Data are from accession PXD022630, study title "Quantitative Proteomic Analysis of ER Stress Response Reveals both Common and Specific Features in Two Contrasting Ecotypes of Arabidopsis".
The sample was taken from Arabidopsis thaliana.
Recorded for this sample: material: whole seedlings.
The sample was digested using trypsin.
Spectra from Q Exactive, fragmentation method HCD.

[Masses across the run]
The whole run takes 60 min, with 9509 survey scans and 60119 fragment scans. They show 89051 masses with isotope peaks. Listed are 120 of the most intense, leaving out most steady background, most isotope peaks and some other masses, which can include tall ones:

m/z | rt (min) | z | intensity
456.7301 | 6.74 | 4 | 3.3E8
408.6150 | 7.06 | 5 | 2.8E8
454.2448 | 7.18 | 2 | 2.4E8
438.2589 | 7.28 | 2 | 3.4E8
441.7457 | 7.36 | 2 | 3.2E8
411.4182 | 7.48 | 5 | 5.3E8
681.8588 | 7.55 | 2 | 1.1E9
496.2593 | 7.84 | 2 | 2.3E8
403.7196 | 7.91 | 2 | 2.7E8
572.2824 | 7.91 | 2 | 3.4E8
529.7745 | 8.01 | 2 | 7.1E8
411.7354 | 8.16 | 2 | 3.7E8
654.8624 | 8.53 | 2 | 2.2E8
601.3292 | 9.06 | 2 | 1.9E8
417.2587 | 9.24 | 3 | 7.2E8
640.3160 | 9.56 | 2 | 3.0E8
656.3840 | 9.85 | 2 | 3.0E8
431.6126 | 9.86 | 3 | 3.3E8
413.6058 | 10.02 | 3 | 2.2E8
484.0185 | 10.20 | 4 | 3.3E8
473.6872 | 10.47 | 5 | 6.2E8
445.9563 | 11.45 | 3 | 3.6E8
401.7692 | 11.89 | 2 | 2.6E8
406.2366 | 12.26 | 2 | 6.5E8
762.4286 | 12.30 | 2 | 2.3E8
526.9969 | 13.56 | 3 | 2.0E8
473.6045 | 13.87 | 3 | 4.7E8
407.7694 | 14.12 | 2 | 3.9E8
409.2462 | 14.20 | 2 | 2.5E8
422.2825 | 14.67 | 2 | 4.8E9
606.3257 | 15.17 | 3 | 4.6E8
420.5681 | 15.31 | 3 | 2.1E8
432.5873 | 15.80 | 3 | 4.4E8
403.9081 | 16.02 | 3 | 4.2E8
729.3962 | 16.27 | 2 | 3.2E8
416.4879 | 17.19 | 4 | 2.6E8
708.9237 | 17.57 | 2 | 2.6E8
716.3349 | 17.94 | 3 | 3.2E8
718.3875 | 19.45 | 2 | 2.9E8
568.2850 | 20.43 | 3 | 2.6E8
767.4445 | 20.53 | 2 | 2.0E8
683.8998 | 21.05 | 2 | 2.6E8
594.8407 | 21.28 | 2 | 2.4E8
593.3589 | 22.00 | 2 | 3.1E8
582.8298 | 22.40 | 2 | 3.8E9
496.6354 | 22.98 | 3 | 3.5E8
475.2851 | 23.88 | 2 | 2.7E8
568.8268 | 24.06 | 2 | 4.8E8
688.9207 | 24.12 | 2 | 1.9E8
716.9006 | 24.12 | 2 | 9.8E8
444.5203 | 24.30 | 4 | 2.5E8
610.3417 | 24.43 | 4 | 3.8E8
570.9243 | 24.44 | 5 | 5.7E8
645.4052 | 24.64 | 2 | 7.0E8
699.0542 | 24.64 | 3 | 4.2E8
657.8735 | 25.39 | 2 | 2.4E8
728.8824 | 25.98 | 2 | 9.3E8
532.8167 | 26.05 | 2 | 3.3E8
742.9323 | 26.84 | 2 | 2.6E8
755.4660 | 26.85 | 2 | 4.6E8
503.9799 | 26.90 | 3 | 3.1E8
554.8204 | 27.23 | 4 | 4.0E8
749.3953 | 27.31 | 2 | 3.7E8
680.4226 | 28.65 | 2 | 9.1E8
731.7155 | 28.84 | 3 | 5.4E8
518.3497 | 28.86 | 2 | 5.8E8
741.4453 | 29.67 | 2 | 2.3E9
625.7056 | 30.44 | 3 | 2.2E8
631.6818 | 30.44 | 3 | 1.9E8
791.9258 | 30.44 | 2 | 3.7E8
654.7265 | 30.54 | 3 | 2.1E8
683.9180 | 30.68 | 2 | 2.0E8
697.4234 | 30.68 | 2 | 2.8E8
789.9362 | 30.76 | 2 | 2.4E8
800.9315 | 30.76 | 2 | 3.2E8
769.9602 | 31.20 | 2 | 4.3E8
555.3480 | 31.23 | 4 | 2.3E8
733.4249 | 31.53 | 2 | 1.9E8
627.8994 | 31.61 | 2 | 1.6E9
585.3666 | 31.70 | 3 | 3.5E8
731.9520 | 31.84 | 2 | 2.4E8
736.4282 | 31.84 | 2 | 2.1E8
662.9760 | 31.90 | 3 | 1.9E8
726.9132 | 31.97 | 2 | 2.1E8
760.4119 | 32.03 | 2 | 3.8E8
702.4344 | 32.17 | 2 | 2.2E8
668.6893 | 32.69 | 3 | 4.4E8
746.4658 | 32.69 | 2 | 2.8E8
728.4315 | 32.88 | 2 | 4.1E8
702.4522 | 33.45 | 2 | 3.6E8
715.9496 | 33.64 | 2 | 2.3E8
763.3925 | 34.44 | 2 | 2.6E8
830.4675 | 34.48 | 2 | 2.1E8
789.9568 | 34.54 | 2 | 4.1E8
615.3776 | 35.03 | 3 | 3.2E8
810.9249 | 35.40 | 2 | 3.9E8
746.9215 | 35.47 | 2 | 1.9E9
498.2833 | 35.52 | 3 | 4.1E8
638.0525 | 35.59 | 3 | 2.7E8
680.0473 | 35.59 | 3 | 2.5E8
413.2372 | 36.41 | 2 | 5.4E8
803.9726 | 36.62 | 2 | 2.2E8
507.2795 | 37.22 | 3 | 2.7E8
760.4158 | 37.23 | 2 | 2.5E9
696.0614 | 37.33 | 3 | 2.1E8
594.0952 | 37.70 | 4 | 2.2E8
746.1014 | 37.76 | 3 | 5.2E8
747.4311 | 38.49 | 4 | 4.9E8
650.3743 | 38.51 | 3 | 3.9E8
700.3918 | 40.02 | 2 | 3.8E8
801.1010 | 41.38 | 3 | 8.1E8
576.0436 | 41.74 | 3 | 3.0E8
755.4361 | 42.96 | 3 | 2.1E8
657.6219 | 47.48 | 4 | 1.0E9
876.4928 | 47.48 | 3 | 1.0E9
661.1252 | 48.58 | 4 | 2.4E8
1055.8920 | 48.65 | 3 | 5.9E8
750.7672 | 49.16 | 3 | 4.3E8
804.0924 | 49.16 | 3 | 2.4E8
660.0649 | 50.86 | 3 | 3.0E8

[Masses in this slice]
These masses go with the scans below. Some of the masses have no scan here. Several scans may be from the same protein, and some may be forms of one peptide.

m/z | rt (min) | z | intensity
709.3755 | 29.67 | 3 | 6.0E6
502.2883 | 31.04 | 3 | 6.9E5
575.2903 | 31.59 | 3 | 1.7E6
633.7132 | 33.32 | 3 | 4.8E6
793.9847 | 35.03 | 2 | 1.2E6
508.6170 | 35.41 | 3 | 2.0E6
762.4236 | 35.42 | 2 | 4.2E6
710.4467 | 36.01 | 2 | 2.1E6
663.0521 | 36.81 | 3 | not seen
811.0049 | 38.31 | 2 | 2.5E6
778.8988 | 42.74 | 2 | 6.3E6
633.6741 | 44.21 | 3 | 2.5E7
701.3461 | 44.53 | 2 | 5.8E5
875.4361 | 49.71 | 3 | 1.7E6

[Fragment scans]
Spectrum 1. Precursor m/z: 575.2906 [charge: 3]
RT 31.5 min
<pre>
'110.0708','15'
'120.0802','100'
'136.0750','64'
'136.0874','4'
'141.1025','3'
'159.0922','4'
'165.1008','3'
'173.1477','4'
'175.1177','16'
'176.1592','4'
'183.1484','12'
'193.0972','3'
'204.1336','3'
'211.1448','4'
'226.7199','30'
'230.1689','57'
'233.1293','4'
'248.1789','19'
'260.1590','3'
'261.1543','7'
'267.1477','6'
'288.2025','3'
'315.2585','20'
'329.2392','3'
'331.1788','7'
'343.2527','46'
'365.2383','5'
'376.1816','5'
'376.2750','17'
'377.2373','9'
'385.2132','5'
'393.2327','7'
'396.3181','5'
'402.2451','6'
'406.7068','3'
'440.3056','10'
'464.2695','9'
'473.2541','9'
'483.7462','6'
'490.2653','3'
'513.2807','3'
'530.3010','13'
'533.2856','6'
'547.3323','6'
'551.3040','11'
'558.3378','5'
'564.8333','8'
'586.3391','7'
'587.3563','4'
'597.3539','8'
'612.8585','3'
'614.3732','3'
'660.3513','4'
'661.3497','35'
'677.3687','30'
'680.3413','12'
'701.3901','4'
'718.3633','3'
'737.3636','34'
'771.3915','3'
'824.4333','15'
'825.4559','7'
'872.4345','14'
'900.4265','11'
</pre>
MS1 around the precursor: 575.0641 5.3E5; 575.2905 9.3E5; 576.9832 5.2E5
Assignments:
* 120.0802 = imm F
* 136.0750 = imm Y
* 175.1177 = y1
* 230.1689 = intact tag
* 288.2025 = y2
* 365.2383 = a1
* 385.2132 = y3-NH3
* 393.2327 = b1
* 402.2451 = y3
* 464.2695 = b2
* 513.2807 = y4-NH3
* 530.3010 = y4
* 533.2856 = b3-H2O
* 551.3040 = b3
* 660.3513 = y5-NH3
* 677.3687 = y5
* 680.3413 = b4
* 737.3636 = b5
* 824.4333 = y6
* 872.4345 = a6
* 900.4265 = b6
Peptide matches:
* (+229.16)-YASEGYFFQNIR (99%)

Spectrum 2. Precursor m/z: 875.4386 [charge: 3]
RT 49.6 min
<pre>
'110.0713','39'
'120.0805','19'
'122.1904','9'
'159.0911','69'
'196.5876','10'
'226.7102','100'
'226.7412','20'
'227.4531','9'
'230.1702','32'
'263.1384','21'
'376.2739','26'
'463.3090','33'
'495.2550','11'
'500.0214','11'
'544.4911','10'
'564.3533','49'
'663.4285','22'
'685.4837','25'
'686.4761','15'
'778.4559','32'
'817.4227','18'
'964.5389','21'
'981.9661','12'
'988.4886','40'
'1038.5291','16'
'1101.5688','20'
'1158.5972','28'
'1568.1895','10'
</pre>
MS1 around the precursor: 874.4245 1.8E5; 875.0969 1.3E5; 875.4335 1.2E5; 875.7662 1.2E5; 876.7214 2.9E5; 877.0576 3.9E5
Assignments:
* 159.0911 = imm W
* 230.1702 = intact tag
* 376.2739 = y1
* 463.3090 = y2
* 564.3533 = y3
* 663.4285 = y4
* 778.4559 = y5
* 817.4227 = b5
* 964.5389 = y6
* 988.4886 = b7
* 1101.5688 = b8
* 1158.5972 = b9
Peptide matches:
* (+229.16)-LLMDDNGLGWDEAWDVTSK(+229.16) with an M+1 precursor (99%)

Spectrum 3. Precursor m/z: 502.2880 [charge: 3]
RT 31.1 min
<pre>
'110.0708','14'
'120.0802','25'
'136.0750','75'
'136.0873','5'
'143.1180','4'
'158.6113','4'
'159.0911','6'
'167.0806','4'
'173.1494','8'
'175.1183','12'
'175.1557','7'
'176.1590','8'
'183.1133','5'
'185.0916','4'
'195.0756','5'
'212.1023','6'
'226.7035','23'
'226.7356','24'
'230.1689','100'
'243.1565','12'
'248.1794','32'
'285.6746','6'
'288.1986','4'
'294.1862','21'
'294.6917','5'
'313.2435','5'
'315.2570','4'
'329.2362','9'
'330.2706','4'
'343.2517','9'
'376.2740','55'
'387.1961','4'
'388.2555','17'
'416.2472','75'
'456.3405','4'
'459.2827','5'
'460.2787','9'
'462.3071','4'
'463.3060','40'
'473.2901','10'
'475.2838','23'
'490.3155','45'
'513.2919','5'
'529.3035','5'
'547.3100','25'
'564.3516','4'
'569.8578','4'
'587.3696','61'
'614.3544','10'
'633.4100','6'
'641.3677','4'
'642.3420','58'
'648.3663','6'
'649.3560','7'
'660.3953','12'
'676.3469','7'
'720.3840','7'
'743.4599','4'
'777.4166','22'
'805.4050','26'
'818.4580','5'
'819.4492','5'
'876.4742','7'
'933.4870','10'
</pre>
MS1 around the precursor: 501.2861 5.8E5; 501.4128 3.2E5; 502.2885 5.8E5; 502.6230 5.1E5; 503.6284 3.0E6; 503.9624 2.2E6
Assignments:
* 136.0750 = imm Y
* 159.0911 = imm W
* 212.1023 = int. PN
* 230.1689 = intact tag
* 285.6746 = y3-NH3^2+
* 294.1862 = y3^2+
* 294.6917 = y3^2+ isotope
* 376.2740 = y1
* 388.2555 = a1
* 416.2472 = b1
* 473.2901 = y2-NH3
* 490.3155 = y2
* 587.3696 = y3
* 642.3420 = b3
* 777.4166 = a4
* 805.4050 = b4
Peptide matches:
* (+229.16)-WPEYIPNK(+229.16) (50%)
* (+229.16)-WPEYLPNK(+229.16) (50%)

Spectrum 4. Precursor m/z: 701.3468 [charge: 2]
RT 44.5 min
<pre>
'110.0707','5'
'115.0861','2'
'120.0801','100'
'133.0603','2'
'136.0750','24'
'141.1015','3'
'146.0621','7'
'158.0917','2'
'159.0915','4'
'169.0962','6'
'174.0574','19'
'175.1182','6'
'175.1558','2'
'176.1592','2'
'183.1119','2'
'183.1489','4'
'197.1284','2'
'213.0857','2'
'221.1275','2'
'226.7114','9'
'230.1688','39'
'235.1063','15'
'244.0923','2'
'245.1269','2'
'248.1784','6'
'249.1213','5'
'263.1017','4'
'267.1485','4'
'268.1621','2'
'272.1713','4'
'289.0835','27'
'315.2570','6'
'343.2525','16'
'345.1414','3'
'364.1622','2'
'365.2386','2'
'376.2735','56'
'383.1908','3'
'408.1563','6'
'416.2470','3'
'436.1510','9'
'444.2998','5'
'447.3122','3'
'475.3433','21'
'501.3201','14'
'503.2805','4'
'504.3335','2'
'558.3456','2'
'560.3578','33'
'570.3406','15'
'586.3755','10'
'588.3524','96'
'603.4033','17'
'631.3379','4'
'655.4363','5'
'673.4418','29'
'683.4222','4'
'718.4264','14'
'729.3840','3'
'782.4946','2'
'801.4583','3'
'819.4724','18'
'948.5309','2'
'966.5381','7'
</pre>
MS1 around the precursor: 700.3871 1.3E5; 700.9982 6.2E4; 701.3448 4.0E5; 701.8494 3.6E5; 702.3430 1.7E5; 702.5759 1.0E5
Assignments:
* 120.0801 = imm F
* 146.0621 = a1
* 174.0574 = b1
* 221.1275 = int. FT-CO
* 230.1688 = intact tag
* 235.1063 = int. DF-CO
* 244.0923 = int. DQ
* 249.1213 = int. FT
* 263.1017 = int. DF
* 289.0835 = b2
* 345.1414 = int. TDQ
* 376.2735 = y1
* 408.1563 = a3
* 436.1510 = b3
* 475.3433 = y2
* 586.3755 = y3-NH3
* 603.4033 = y3
* 718.4264 = y4
* 801.4583 = y5-H2O
* 819.4724 = y5
* 948.5309 = y6-H2O
* 966.5381 = y6
Peptide matches:
* (+42.01)-MDFFTDQVK(+229.16) (99%)

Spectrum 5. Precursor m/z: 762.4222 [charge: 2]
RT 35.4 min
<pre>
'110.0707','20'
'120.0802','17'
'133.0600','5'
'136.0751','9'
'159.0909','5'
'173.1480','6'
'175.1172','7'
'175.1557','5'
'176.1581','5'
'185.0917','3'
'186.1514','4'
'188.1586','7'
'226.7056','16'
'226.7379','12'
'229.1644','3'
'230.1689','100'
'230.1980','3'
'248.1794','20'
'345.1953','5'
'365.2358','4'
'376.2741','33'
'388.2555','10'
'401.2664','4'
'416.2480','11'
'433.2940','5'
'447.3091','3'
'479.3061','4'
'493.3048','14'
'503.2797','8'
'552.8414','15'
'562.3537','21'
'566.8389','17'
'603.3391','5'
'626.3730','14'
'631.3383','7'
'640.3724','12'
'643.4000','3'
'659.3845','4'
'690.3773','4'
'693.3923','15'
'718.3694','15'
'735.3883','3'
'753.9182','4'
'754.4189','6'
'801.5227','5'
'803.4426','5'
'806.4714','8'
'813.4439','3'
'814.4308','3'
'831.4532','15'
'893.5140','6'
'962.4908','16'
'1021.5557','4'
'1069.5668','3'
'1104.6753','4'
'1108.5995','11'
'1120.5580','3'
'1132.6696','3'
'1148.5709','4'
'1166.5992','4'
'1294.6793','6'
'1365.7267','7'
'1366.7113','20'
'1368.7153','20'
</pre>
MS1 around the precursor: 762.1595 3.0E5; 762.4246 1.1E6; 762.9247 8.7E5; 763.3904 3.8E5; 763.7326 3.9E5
Assignments:
* 159.0909 = imm W
* 230.1689 = intact tag
* 376.2741 = y1
* 388.2555 = a1
* 416.2480 = b1
* 503.2797 = b2
* 562.3537 = y2
* 603.3391 = a3
* 631.3383 = b3
* 690.3773 = a4
* 693.3923 = y3
* 718.3694 = b4
* 806.4714 = y4
* 813.4439 = b5-H2O
* 814.4308 = b5-NH3
* 831.4532 = b5
* 893.5140 = y5
* 962.4908 = b6
* 1108.5995 = y7
* 1148.5709 = b7
Peptide matches:
* (+229.16)-WSQSLMWK(+229.16) (99%)

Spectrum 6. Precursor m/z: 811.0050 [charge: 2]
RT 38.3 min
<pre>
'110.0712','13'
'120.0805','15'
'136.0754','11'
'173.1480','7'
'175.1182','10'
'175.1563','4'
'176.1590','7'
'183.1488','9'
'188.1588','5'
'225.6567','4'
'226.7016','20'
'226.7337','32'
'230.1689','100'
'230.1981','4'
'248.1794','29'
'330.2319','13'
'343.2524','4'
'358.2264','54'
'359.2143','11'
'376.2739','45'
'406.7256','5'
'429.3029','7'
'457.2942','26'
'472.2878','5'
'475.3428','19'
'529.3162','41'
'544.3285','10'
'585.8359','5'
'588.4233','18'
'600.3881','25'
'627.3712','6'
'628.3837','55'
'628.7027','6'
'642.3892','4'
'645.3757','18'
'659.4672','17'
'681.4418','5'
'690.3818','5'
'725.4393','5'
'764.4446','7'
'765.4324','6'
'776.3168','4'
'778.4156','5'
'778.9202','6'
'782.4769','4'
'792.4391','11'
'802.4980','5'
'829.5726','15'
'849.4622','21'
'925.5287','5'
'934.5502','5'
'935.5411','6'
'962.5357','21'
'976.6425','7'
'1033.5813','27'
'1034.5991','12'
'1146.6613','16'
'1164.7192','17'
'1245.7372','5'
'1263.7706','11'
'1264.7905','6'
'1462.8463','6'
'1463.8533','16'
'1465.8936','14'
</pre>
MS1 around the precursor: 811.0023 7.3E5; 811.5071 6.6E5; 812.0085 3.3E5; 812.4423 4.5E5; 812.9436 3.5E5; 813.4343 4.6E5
Assignments:
* 120.0805 = imm F
* 230.1689 = intact tag
* 330.2319 = a1
* 358.2264 = b1
* 376.2739 = y1
* 429.3029 = a2
* 457.2942 = b2
* 475.3428 = y2
* 544.3285 = b3
* 588.4233 = y3
* 627.3712 = b4-H2O
* 645.3757 = b4
* 659.4672 = y4
* 764.4446 = a5
* 792.4391 = b5
* 802.4980 = parent-NH3^2+
* 829.5726 = y6
* 849.4622 = b6
* 934.5502 = a7
* 962.5357 = b7
* 976.6425 = y7
* 1033.5813 = b8
* 1034.5991 = b8 isotope
* 1146.6613 = b9
* 1164.7192 = y9
* 1245.7372 = b10
* 1263.7706 = y10
* 1264.7905 = y10 isotope
Peptide matches:
* (+229.16)-QVSTFGLALVK(+229.16) (99%)

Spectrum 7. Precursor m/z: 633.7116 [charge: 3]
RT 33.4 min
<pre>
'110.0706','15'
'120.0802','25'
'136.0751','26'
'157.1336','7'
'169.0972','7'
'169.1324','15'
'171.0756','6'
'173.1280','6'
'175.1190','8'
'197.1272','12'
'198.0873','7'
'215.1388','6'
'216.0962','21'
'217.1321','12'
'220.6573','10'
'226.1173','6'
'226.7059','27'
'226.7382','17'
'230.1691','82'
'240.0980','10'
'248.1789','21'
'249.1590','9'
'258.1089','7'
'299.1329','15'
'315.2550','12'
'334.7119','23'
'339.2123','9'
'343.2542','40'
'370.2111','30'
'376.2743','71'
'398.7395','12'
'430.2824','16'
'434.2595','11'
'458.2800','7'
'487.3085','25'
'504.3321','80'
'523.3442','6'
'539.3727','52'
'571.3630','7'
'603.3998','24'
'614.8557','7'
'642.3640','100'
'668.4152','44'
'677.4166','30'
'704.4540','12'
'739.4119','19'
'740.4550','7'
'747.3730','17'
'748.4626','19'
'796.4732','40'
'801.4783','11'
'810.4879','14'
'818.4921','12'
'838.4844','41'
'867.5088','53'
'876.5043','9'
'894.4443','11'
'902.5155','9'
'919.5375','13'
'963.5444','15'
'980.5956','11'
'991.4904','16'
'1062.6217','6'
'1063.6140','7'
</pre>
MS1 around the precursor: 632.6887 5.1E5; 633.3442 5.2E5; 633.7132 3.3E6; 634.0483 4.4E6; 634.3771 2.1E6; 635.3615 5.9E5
Assignments:
* 169.1324 = int. PV-CO
* 197.1272 = int. PV
* 198.0873 = int. TN-H2O
* 215.1388 = int. IT
* 216.0962 = int. TN
* 230.1691 = intact tag
* 240.0980 = int. EQ-H2O
* 258.1089 = int. EQ
* 315.2550 = a1
* 343.2542 = b1
* 376.2743 = y1
* 487.3085 = y2-NH3
* 504.3321 = y2
* 539.3727 = b3
* 603.3998 = y3
* 668.4152 = b4
* 704.4540 = y4
* 796.4732 = b5
* 818.4921 = y5
* 867.5088 = b6
* 902.5155 = y6-NH3
* 919.5375 = y6
* 980.5956 = b7
Peptide matches:
* (+229.16)-LPVEQAITNTVQK(+229.16) (99%)

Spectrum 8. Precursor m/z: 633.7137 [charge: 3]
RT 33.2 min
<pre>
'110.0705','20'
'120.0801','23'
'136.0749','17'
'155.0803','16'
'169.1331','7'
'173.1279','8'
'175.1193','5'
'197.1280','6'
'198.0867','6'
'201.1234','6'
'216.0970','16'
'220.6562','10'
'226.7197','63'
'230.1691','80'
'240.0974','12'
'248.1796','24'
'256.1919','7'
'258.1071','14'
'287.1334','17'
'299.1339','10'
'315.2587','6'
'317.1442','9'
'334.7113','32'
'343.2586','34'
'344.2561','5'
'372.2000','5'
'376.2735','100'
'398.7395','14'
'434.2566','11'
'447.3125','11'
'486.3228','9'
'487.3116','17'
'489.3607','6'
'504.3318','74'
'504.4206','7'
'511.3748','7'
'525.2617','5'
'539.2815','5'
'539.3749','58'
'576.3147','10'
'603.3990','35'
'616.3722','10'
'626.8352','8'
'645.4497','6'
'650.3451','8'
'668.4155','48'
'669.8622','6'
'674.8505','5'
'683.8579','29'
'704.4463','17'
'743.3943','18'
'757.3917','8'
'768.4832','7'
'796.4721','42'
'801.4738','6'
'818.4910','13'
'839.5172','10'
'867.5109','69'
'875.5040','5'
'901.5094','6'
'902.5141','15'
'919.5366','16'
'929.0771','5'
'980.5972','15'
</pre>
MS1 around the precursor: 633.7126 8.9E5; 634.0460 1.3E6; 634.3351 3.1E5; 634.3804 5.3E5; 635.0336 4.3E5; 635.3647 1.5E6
Same precursor as scan 7 and at about the same time. Recurring here: that scan's b6, b7, y1, y2, y3, y4, y5 and y6.
Assignments:
* 169.1331 = int. PV-CO
* 173.1279 = int. TV-CO
* 197.1280 = int. PV
* 198.0867 = int. TN-H2O
* 201.1234 = int. TV
* 216.0970 = int. TN
* 230.1691 = intact tag
* 240.0974 = int. EQ-H2O
* 258.1071 = int. EQ
* 299.1339 = int. TNT-H2O
* 315.2587 = a1
* 317.1442 = int. TNT
* 343.2586 = b1
* 344.2561 = b1 isotope
* 376.2735 = y1
* 486.3228 = y2-H2O
* 487.3116 = y2-NH3
* 504.3318 = y2
* 511.3748 = a3
* 525.2617 = int. PVEQA
* 539.3749 = b3
* 603.3990 = y3
* 668.4155 = b4
* 704.4463 = y4
* 768.4832 = a5
* 796.4721 = b5
* 801.4738 = y5-NH3
* 818.4910 = y5
* 839.5172 = a6
* 867.5109 = b6
* 902.5141 = y6-NH3
* 919.5366 = y6
* 980.5972 = b7
Peptide matches:
* (+229.16)-LPVEQAITNTVQK(+229.16) (99%)

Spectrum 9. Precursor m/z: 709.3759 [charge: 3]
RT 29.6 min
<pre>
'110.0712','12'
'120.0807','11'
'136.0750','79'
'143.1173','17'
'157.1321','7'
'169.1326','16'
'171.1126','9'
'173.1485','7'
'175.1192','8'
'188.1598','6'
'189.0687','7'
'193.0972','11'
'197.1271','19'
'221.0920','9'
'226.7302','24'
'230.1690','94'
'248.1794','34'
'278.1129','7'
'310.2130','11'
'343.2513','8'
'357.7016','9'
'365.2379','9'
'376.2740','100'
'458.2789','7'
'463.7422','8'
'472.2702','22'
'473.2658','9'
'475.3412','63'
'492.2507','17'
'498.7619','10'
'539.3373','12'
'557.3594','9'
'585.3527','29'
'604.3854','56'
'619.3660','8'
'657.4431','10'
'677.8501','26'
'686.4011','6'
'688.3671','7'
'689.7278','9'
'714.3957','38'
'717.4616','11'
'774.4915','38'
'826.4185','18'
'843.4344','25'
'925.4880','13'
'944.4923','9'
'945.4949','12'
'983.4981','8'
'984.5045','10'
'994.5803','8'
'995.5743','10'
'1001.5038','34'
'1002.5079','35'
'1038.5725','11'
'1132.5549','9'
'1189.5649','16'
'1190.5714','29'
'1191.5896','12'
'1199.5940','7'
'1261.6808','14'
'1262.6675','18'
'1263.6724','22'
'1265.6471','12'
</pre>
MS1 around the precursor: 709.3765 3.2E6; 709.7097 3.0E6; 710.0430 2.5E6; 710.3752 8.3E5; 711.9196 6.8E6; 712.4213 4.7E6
Assignments:
* 136.0750 = imm Y
* 143.1173 = int. GL-CO
* 171.1126 = int. GL
* 189.0687 = int. GM
* 193.0972 = int. GY-CO
* 221.0920 = int. GY
* 230.1690 = intact tag
* 278.1129 = int. GYG
* 376.2740 = y1
* 472.2702 = b2
* 473.2658 = b2 isotope
* 475.3412 = y2
* 557.3594 = a3
* 585.3527 = b3
* 604.3854 = y3
* 686.4011 = a4
* 714.3957 = b4
* 717.4616 = y4
* 774.4915 = y5
* 826.4185 = b5-NH3
* 843.4344 = b5
* 944.4923 = b6
* 983.4981 = b7-H2O
* 994.5803 = y7
* 1001.5038 = b7
* 1002.5079 = b7 isotope
* 1132.5549 = b8
* 1189.5649 = b9
Peptide matches:
* (+229.16)-QNLEETGMGYGLEVK(+229.16) (99%)

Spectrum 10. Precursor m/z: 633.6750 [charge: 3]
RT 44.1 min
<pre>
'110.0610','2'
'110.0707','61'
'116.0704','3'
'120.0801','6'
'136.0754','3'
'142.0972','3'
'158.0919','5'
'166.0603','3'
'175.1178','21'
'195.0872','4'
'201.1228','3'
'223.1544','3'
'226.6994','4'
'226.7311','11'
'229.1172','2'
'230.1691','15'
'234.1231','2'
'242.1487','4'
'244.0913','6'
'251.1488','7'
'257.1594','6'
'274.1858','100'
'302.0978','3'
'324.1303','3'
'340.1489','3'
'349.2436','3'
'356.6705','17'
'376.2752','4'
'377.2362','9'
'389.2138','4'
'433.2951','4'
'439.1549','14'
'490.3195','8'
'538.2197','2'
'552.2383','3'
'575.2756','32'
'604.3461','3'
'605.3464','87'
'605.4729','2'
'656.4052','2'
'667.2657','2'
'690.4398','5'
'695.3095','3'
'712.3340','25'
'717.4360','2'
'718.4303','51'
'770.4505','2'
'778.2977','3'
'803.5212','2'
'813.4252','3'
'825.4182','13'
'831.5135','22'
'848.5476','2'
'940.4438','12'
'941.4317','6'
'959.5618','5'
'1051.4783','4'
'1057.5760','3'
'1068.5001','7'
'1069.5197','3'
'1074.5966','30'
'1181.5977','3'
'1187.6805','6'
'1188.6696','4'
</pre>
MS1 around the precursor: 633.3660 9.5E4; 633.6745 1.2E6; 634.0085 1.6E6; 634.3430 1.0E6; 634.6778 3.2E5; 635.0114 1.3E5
Assignments:
* 110.0707 = imm H
* 120.0801 = imm F
* 158.0919 = y1-NH3
* 175.1178 = y1
* 195.0872 = int. HG
* 201.1228 = int. LD-CO
* 223.1544 = int. LH-CO
* 229.1172 = int. LD
* 230.1691 = intact tag
* 242.1487 = int. LQ
* 244.0913 = int. QD
* 251.1488 = int. LH
* 257.1594 = y2-NH3
* 274.1858 = y2
* 302.0978 = int. GED
* 324.1303 = int. HGE
* 349.2436 = a1
* 356.6705 = y6^2+
* 377.2362 = b1
* 389.2138 = y3
* 439.1549 = int. HGED
* 490.3195 = b2
* 575.2756 = y5
* 605.3464 = b3
* 690.4398 = a4
* 695.3095 = y6-NH3
* 712.3340 = y6
* 718.4303 = b4
* 803.5212 = a5
* 813.4252 = b12^2+
* 825.4182 = y7
* 831.5135 = b5
* 940.4438 = y8
* 941.4317 = y8 isotope
* 1051.4783 = y9-NH3
* 1057.5760 = b7-NH3
* 1068.5001 = y9
* 1069.5197 = y9 isotope
* 1074.5966 = b7
* 1187.6805 = b8
* 1188.6696 = b8 isotope
Peptide matches:
* (+229.16)-FLDILQDLHGEDVR (99%)

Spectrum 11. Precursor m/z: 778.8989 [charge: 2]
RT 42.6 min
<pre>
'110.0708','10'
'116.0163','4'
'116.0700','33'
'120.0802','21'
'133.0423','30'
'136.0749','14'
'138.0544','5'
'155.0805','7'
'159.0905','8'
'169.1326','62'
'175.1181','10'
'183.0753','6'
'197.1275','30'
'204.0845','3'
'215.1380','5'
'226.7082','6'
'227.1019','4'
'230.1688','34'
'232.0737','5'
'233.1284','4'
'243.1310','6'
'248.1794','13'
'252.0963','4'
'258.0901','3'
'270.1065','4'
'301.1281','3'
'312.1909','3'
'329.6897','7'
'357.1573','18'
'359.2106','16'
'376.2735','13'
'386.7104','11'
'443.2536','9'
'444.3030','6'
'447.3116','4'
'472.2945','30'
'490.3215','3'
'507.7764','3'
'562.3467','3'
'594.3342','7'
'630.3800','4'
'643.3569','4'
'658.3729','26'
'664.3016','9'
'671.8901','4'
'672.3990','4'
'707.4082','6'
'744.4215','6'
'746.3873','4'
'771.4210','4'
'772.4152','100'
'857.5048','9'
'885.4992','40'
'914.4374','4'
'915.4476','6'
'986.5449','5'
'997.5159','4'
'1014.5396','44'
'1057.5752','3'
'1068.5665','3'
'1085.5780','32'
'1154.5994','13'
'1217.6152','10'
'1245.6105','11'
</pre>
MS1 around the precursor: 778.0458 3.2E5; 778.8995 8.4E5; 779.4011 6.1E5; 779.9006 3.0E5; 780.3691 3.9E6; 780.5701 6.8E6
Assignments:
* 116.0700 = y1
* 133.0423 = imm C(cam)
* 159.0905 = imm W
* 197.1275 = y2-H2O
* 215.1380 = y2
* 230.1688 = intact tag
* 232.0737 = int. AC(+57.02)
* 243.1310 = int. IE
* 258.0901 = int. C(+57.02)P
* 301.1281 = int. WN
* 312.1909 = y3
* 357.1573 = int. C(+57.02)PV
* 359.2106 = b1
* 444.3030 = a2
* 472.2945 = b2
* 630.3800 = a3
* 658.3729 = b3
* 744.4215 = a4
* 772.4152 = b4
* 857.5048 = a5
* 885.4992 = b5
* 986.5449 = a6
* 997.5159 = b6-NH3
* 1014.5396 = b6
* 1057.5752 = a7
* 1085.5780 = b7
* 1217.6152 = a8
* 1245.6105 = b8
Peptide matches:
* (+229.16)-EIWNIEAC(+57.02)PVP (99%)

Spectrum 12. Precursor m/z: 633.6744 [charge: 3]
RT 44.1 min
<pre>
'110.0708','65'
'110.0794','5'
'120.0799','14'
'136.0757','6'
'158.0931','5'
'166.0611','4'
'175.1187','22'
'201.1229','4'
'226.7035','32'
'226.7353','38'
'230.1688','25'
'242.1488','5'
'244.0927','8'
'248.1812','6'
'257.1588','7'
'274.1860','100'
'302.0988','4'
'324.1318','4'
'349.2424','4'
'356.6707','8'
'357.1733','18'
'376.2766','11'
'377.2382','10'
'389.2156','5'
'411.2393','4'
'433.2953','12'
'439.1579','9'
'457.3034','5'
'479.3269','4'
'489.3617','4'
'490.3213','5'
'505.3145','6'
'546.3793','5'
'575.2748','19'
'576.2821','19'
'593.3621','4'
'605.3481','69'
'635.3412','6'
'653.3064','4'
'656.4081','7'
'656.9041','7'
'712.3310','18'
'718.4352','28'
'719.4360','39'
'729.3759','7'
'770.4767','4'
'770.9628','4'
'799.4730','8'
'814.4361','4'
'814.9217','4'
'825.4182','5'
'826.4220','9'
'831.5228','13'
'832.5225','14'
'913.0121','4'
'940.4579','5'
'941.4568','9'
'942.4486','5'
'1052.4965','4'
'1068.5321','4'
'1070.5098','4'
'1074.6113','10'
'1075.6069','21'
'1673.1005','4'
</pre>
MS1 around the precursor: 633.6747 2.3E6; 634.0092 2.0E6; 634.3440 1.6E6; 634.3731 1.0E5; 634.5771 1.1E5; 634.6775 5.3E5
Same precursor as scan 10 and at about the same time. Recurring here: that scan's y1, y2, y3, y5, y6, y6^2+, y7 and y8.
Assignments:
* 110.0708 = imm H
* 120.0799 = imm F
* 158.0931 = y1-NH3
* 175.1187 = y1
* 230.1688 = intact tag
* 242.1488 = int. LQ
* 244.0927 = int. QD
* 257.1588 = y2-NH3
* 274.1860 = y2
* 302.0988 = int. GED
* 324.1318 = int. HGE
* 349.2424 = a1
* 356.6707 = y6^2+
* 357.1733 = int. LQD
* 377.2382 = b1
* 389.2156 = y3
* 439.1579 = int. HGED
* 490.3213 = b2
* 575.2748 = y5
* 605.3481 = b3
* 712.3310 = y6
* 718.4352 = b4
* 825.4182 = y7
* 831.5228 = b5
* 940.4579 = y8
* 1074.6113 = b7
Peptide matches:
* (+229.16)-FLDILQDLHGEDVR (99%)

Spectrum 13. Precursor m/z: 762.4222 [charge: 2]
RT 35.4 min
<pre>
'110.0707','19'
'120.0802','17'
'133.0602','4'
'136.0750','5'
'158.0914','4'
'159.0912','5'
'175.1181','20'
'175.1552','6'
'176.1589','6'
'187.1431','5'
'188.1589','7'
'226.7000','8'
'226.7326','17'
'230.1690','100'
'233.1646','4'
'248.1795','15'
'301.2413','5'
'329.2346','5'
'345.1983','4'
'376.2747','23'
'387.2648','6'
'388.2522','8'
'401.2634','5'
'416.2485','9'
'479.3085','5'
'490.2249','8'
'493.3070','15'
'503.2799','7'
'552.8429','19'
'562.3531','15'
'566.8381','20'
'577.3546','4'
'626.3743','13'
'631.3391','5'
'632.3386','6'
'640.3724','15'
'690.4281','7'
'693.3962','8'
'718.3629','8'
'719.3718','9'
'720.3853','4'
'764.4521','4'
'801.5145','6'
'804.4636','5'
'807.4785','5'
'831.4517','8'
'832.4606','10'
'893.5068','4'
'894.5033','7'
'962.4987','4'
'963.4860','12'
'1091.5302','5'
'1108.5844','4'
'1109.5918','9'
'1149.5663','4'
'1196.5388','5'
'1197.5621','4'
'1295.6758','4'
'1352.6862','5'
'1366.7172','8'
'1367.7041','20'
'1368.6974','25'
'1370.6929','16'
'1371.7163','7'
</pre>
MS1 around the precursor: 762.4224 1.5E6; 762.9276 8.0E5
The same precursor as scan 5 and at about the same time. Shared peaks include scan 5's b4, b5, b6, y1, y2, y3, y5 and y7.
Assignments:
* 159.0912 = imm W
* 230.1690 = intact tag
* 376.2747 = y1
* 388.2522 = a1
* 416.2485 = b1
* 503.2799 = b2
* 562.3531 = y2
* 631.3391 = b3
* 693.3962 = y3
* 718.3629 = b4
* 831.4517 = b5
* 893.5068 = y5
* 962.4987 = b6
* 1108.5844 = y7
Peptide matches:
* (+229.16)-WSQSLMWK(+229.16) (99%)

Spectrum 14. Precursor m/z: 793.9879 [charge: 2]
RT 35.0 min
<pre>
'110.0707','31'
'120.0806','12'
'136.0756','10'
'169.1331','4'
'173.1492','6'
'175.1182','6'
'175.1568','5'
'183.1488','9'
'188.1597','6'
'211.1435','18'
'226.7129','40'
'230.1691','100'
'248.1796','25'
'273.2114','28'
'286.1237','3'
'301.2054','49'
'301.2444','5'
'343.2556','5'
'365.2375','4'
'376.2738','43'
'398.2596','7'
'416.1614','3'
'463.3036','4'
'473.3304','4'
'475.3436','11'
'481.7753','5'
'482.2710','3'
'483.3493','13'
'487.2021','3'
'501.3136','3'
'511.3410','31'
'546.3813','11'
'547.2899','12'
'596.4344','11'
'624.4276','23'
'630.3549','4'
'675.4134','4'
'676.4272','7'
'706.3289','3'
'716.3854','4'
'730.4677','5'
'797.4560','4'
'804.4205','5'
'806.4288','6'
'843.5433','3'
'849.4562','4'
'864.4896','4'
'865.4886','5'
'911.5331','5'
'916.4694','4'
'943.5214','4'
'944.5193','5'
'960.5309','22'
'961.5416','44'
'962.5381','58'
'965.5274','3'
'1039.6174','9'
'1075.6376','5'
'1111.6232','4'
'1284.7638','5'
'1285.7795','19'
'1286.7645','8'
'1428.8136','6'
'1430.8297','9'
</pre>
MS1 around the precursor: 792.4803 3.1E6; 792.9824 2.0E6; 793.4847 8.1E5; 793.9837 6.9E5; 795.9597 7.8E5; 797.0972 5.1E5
Assignments: -
Peptide matches: no reliable match

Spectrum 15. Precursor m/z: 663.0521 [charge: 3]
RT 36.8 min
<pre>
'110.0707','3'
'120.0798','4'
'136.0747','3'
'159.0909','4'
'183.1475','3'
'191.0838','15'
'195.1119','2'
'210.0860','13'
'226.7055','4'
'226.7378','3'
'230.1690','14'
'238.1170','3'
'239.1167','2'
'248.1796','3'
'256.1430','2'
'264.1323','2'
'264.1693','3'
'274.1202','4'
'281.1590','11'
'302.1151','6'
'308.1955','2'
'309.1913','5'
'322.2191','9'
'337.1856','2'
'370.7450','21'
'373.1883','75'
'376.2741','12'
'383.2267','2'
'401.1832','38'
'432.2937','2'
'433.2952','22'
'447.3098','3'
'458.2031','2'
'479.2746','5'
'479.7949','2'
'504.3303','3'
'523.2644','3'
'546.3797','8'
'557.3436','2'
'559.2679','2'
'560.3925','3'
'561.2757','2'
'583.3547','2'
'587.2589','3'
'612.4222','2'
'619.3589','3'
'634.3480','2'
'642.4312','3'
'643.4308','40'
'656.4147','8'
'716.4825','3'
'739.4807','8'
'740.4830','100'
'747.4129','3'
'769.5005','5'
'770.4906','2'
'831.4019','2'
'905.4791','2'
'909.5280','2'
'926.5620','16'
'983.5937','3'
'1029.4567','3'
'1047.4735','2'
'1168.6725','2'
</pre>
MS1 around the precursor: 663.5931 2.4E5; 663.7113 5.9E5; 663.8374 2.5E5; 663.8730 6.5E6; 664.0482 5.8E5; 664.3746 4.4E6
Assignments:
* 230.1690 = intact tag
* 337.1856 = y4-NH3^2+
* 376.2741 = y1
* 504.3303 = y2
* 557.3436 = b3
* 619.3589 = y3
* 656.4147 = b4
* 747.4129 = y5
* 769.5005 = b5
* 770.4906 = b5 isotope
* 905.4791 = y7
* 983.5937 = b7
Peptide matches:
* (+229.16)-VEVVIVDVSAGADQK(+229.16) (90%)

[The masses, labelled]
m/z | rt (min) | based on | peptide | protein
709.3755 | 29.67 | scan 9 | (+229.16)-QNLEETGMGYGLEVK(+229.16) | AT5G66420 protein (Q9FJZ7)
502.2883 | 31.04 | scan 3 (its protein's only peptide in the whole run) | (+229.16)-WPEYIPNK(+229.16) (I or L uncertain) | MAM1 (or a close relative) (rests on one peptide)
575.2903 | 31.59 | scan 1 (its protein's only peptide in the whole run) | (+229.16)-YASEGYFFQNIR | hypothetical protein (A0A7G2F3S8) (rests on one peptide)
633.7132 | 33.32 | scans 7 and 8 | (+229.16)-LPVEQAITNTVQK(+229.16) | AT5G66420 protein (Q9FJZ7)
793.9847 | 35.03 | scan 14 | unknown | -
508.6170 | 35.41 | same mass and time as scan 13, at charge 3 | (+229.16)-WSQSLMWK(+229.16) | PHS2
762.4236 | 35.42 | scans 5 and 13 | (+229.16)-WSQSLMWK(+229.16) | PHS2
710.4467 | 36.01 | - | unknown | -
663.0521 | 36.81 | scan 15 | (+229.16)-VEVVIVDVSAGADQK(+229.16) | AT5G66420 protein (Q9FJZ7)
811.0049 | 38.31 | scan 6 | (+229.16)-QVSTFGLALVK(+229.16) | phosphoenolpyruvate carboxylase (A0A7G2EJX0)
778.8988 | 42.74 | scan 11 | (+229.16)-EIWNIEAC(+57.02)PVP | PHS2
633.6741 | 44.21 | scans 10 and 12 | (+229.16)-FLDILQDLHGEDVR | phosphoenolpyruvate carboxylase (A0A7G2EJX0)
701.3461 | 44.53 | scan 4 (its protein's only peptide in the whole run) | (+42.01)-MDFFTDQVK(+229.16) | NRP1 (rests on one peptide)
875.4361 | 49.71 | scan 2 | (+229.16)-LLMDDNGLGWDEAWDVTSK(+229.16) with an M+1 precursor | PHS2

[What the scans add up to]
- Scans 2, 5, 11 and 13: 3 peptides of Alpha-glucan phosphorylase 2, cytosolic (PHS2, Q9SD76). These scans cover residues 354-372, 389-396 and 831-841 of its 841 residues.
- Scans 6, 10 and 12: 2 peptides of phosphoenolpyruvate carboxylase (AT9943_LOCUS9249, A0A7G2EJX0). These scans cover residues 41-54 and 435-445 of its 1221 residues.
- Scans 7, 8, 9 and 15: 3 peptides of AT5G66420 protein (At5g66420, Q9FJZ7). These scans cover residues 43-57, 609-623 and 735-747 of its 754 residues.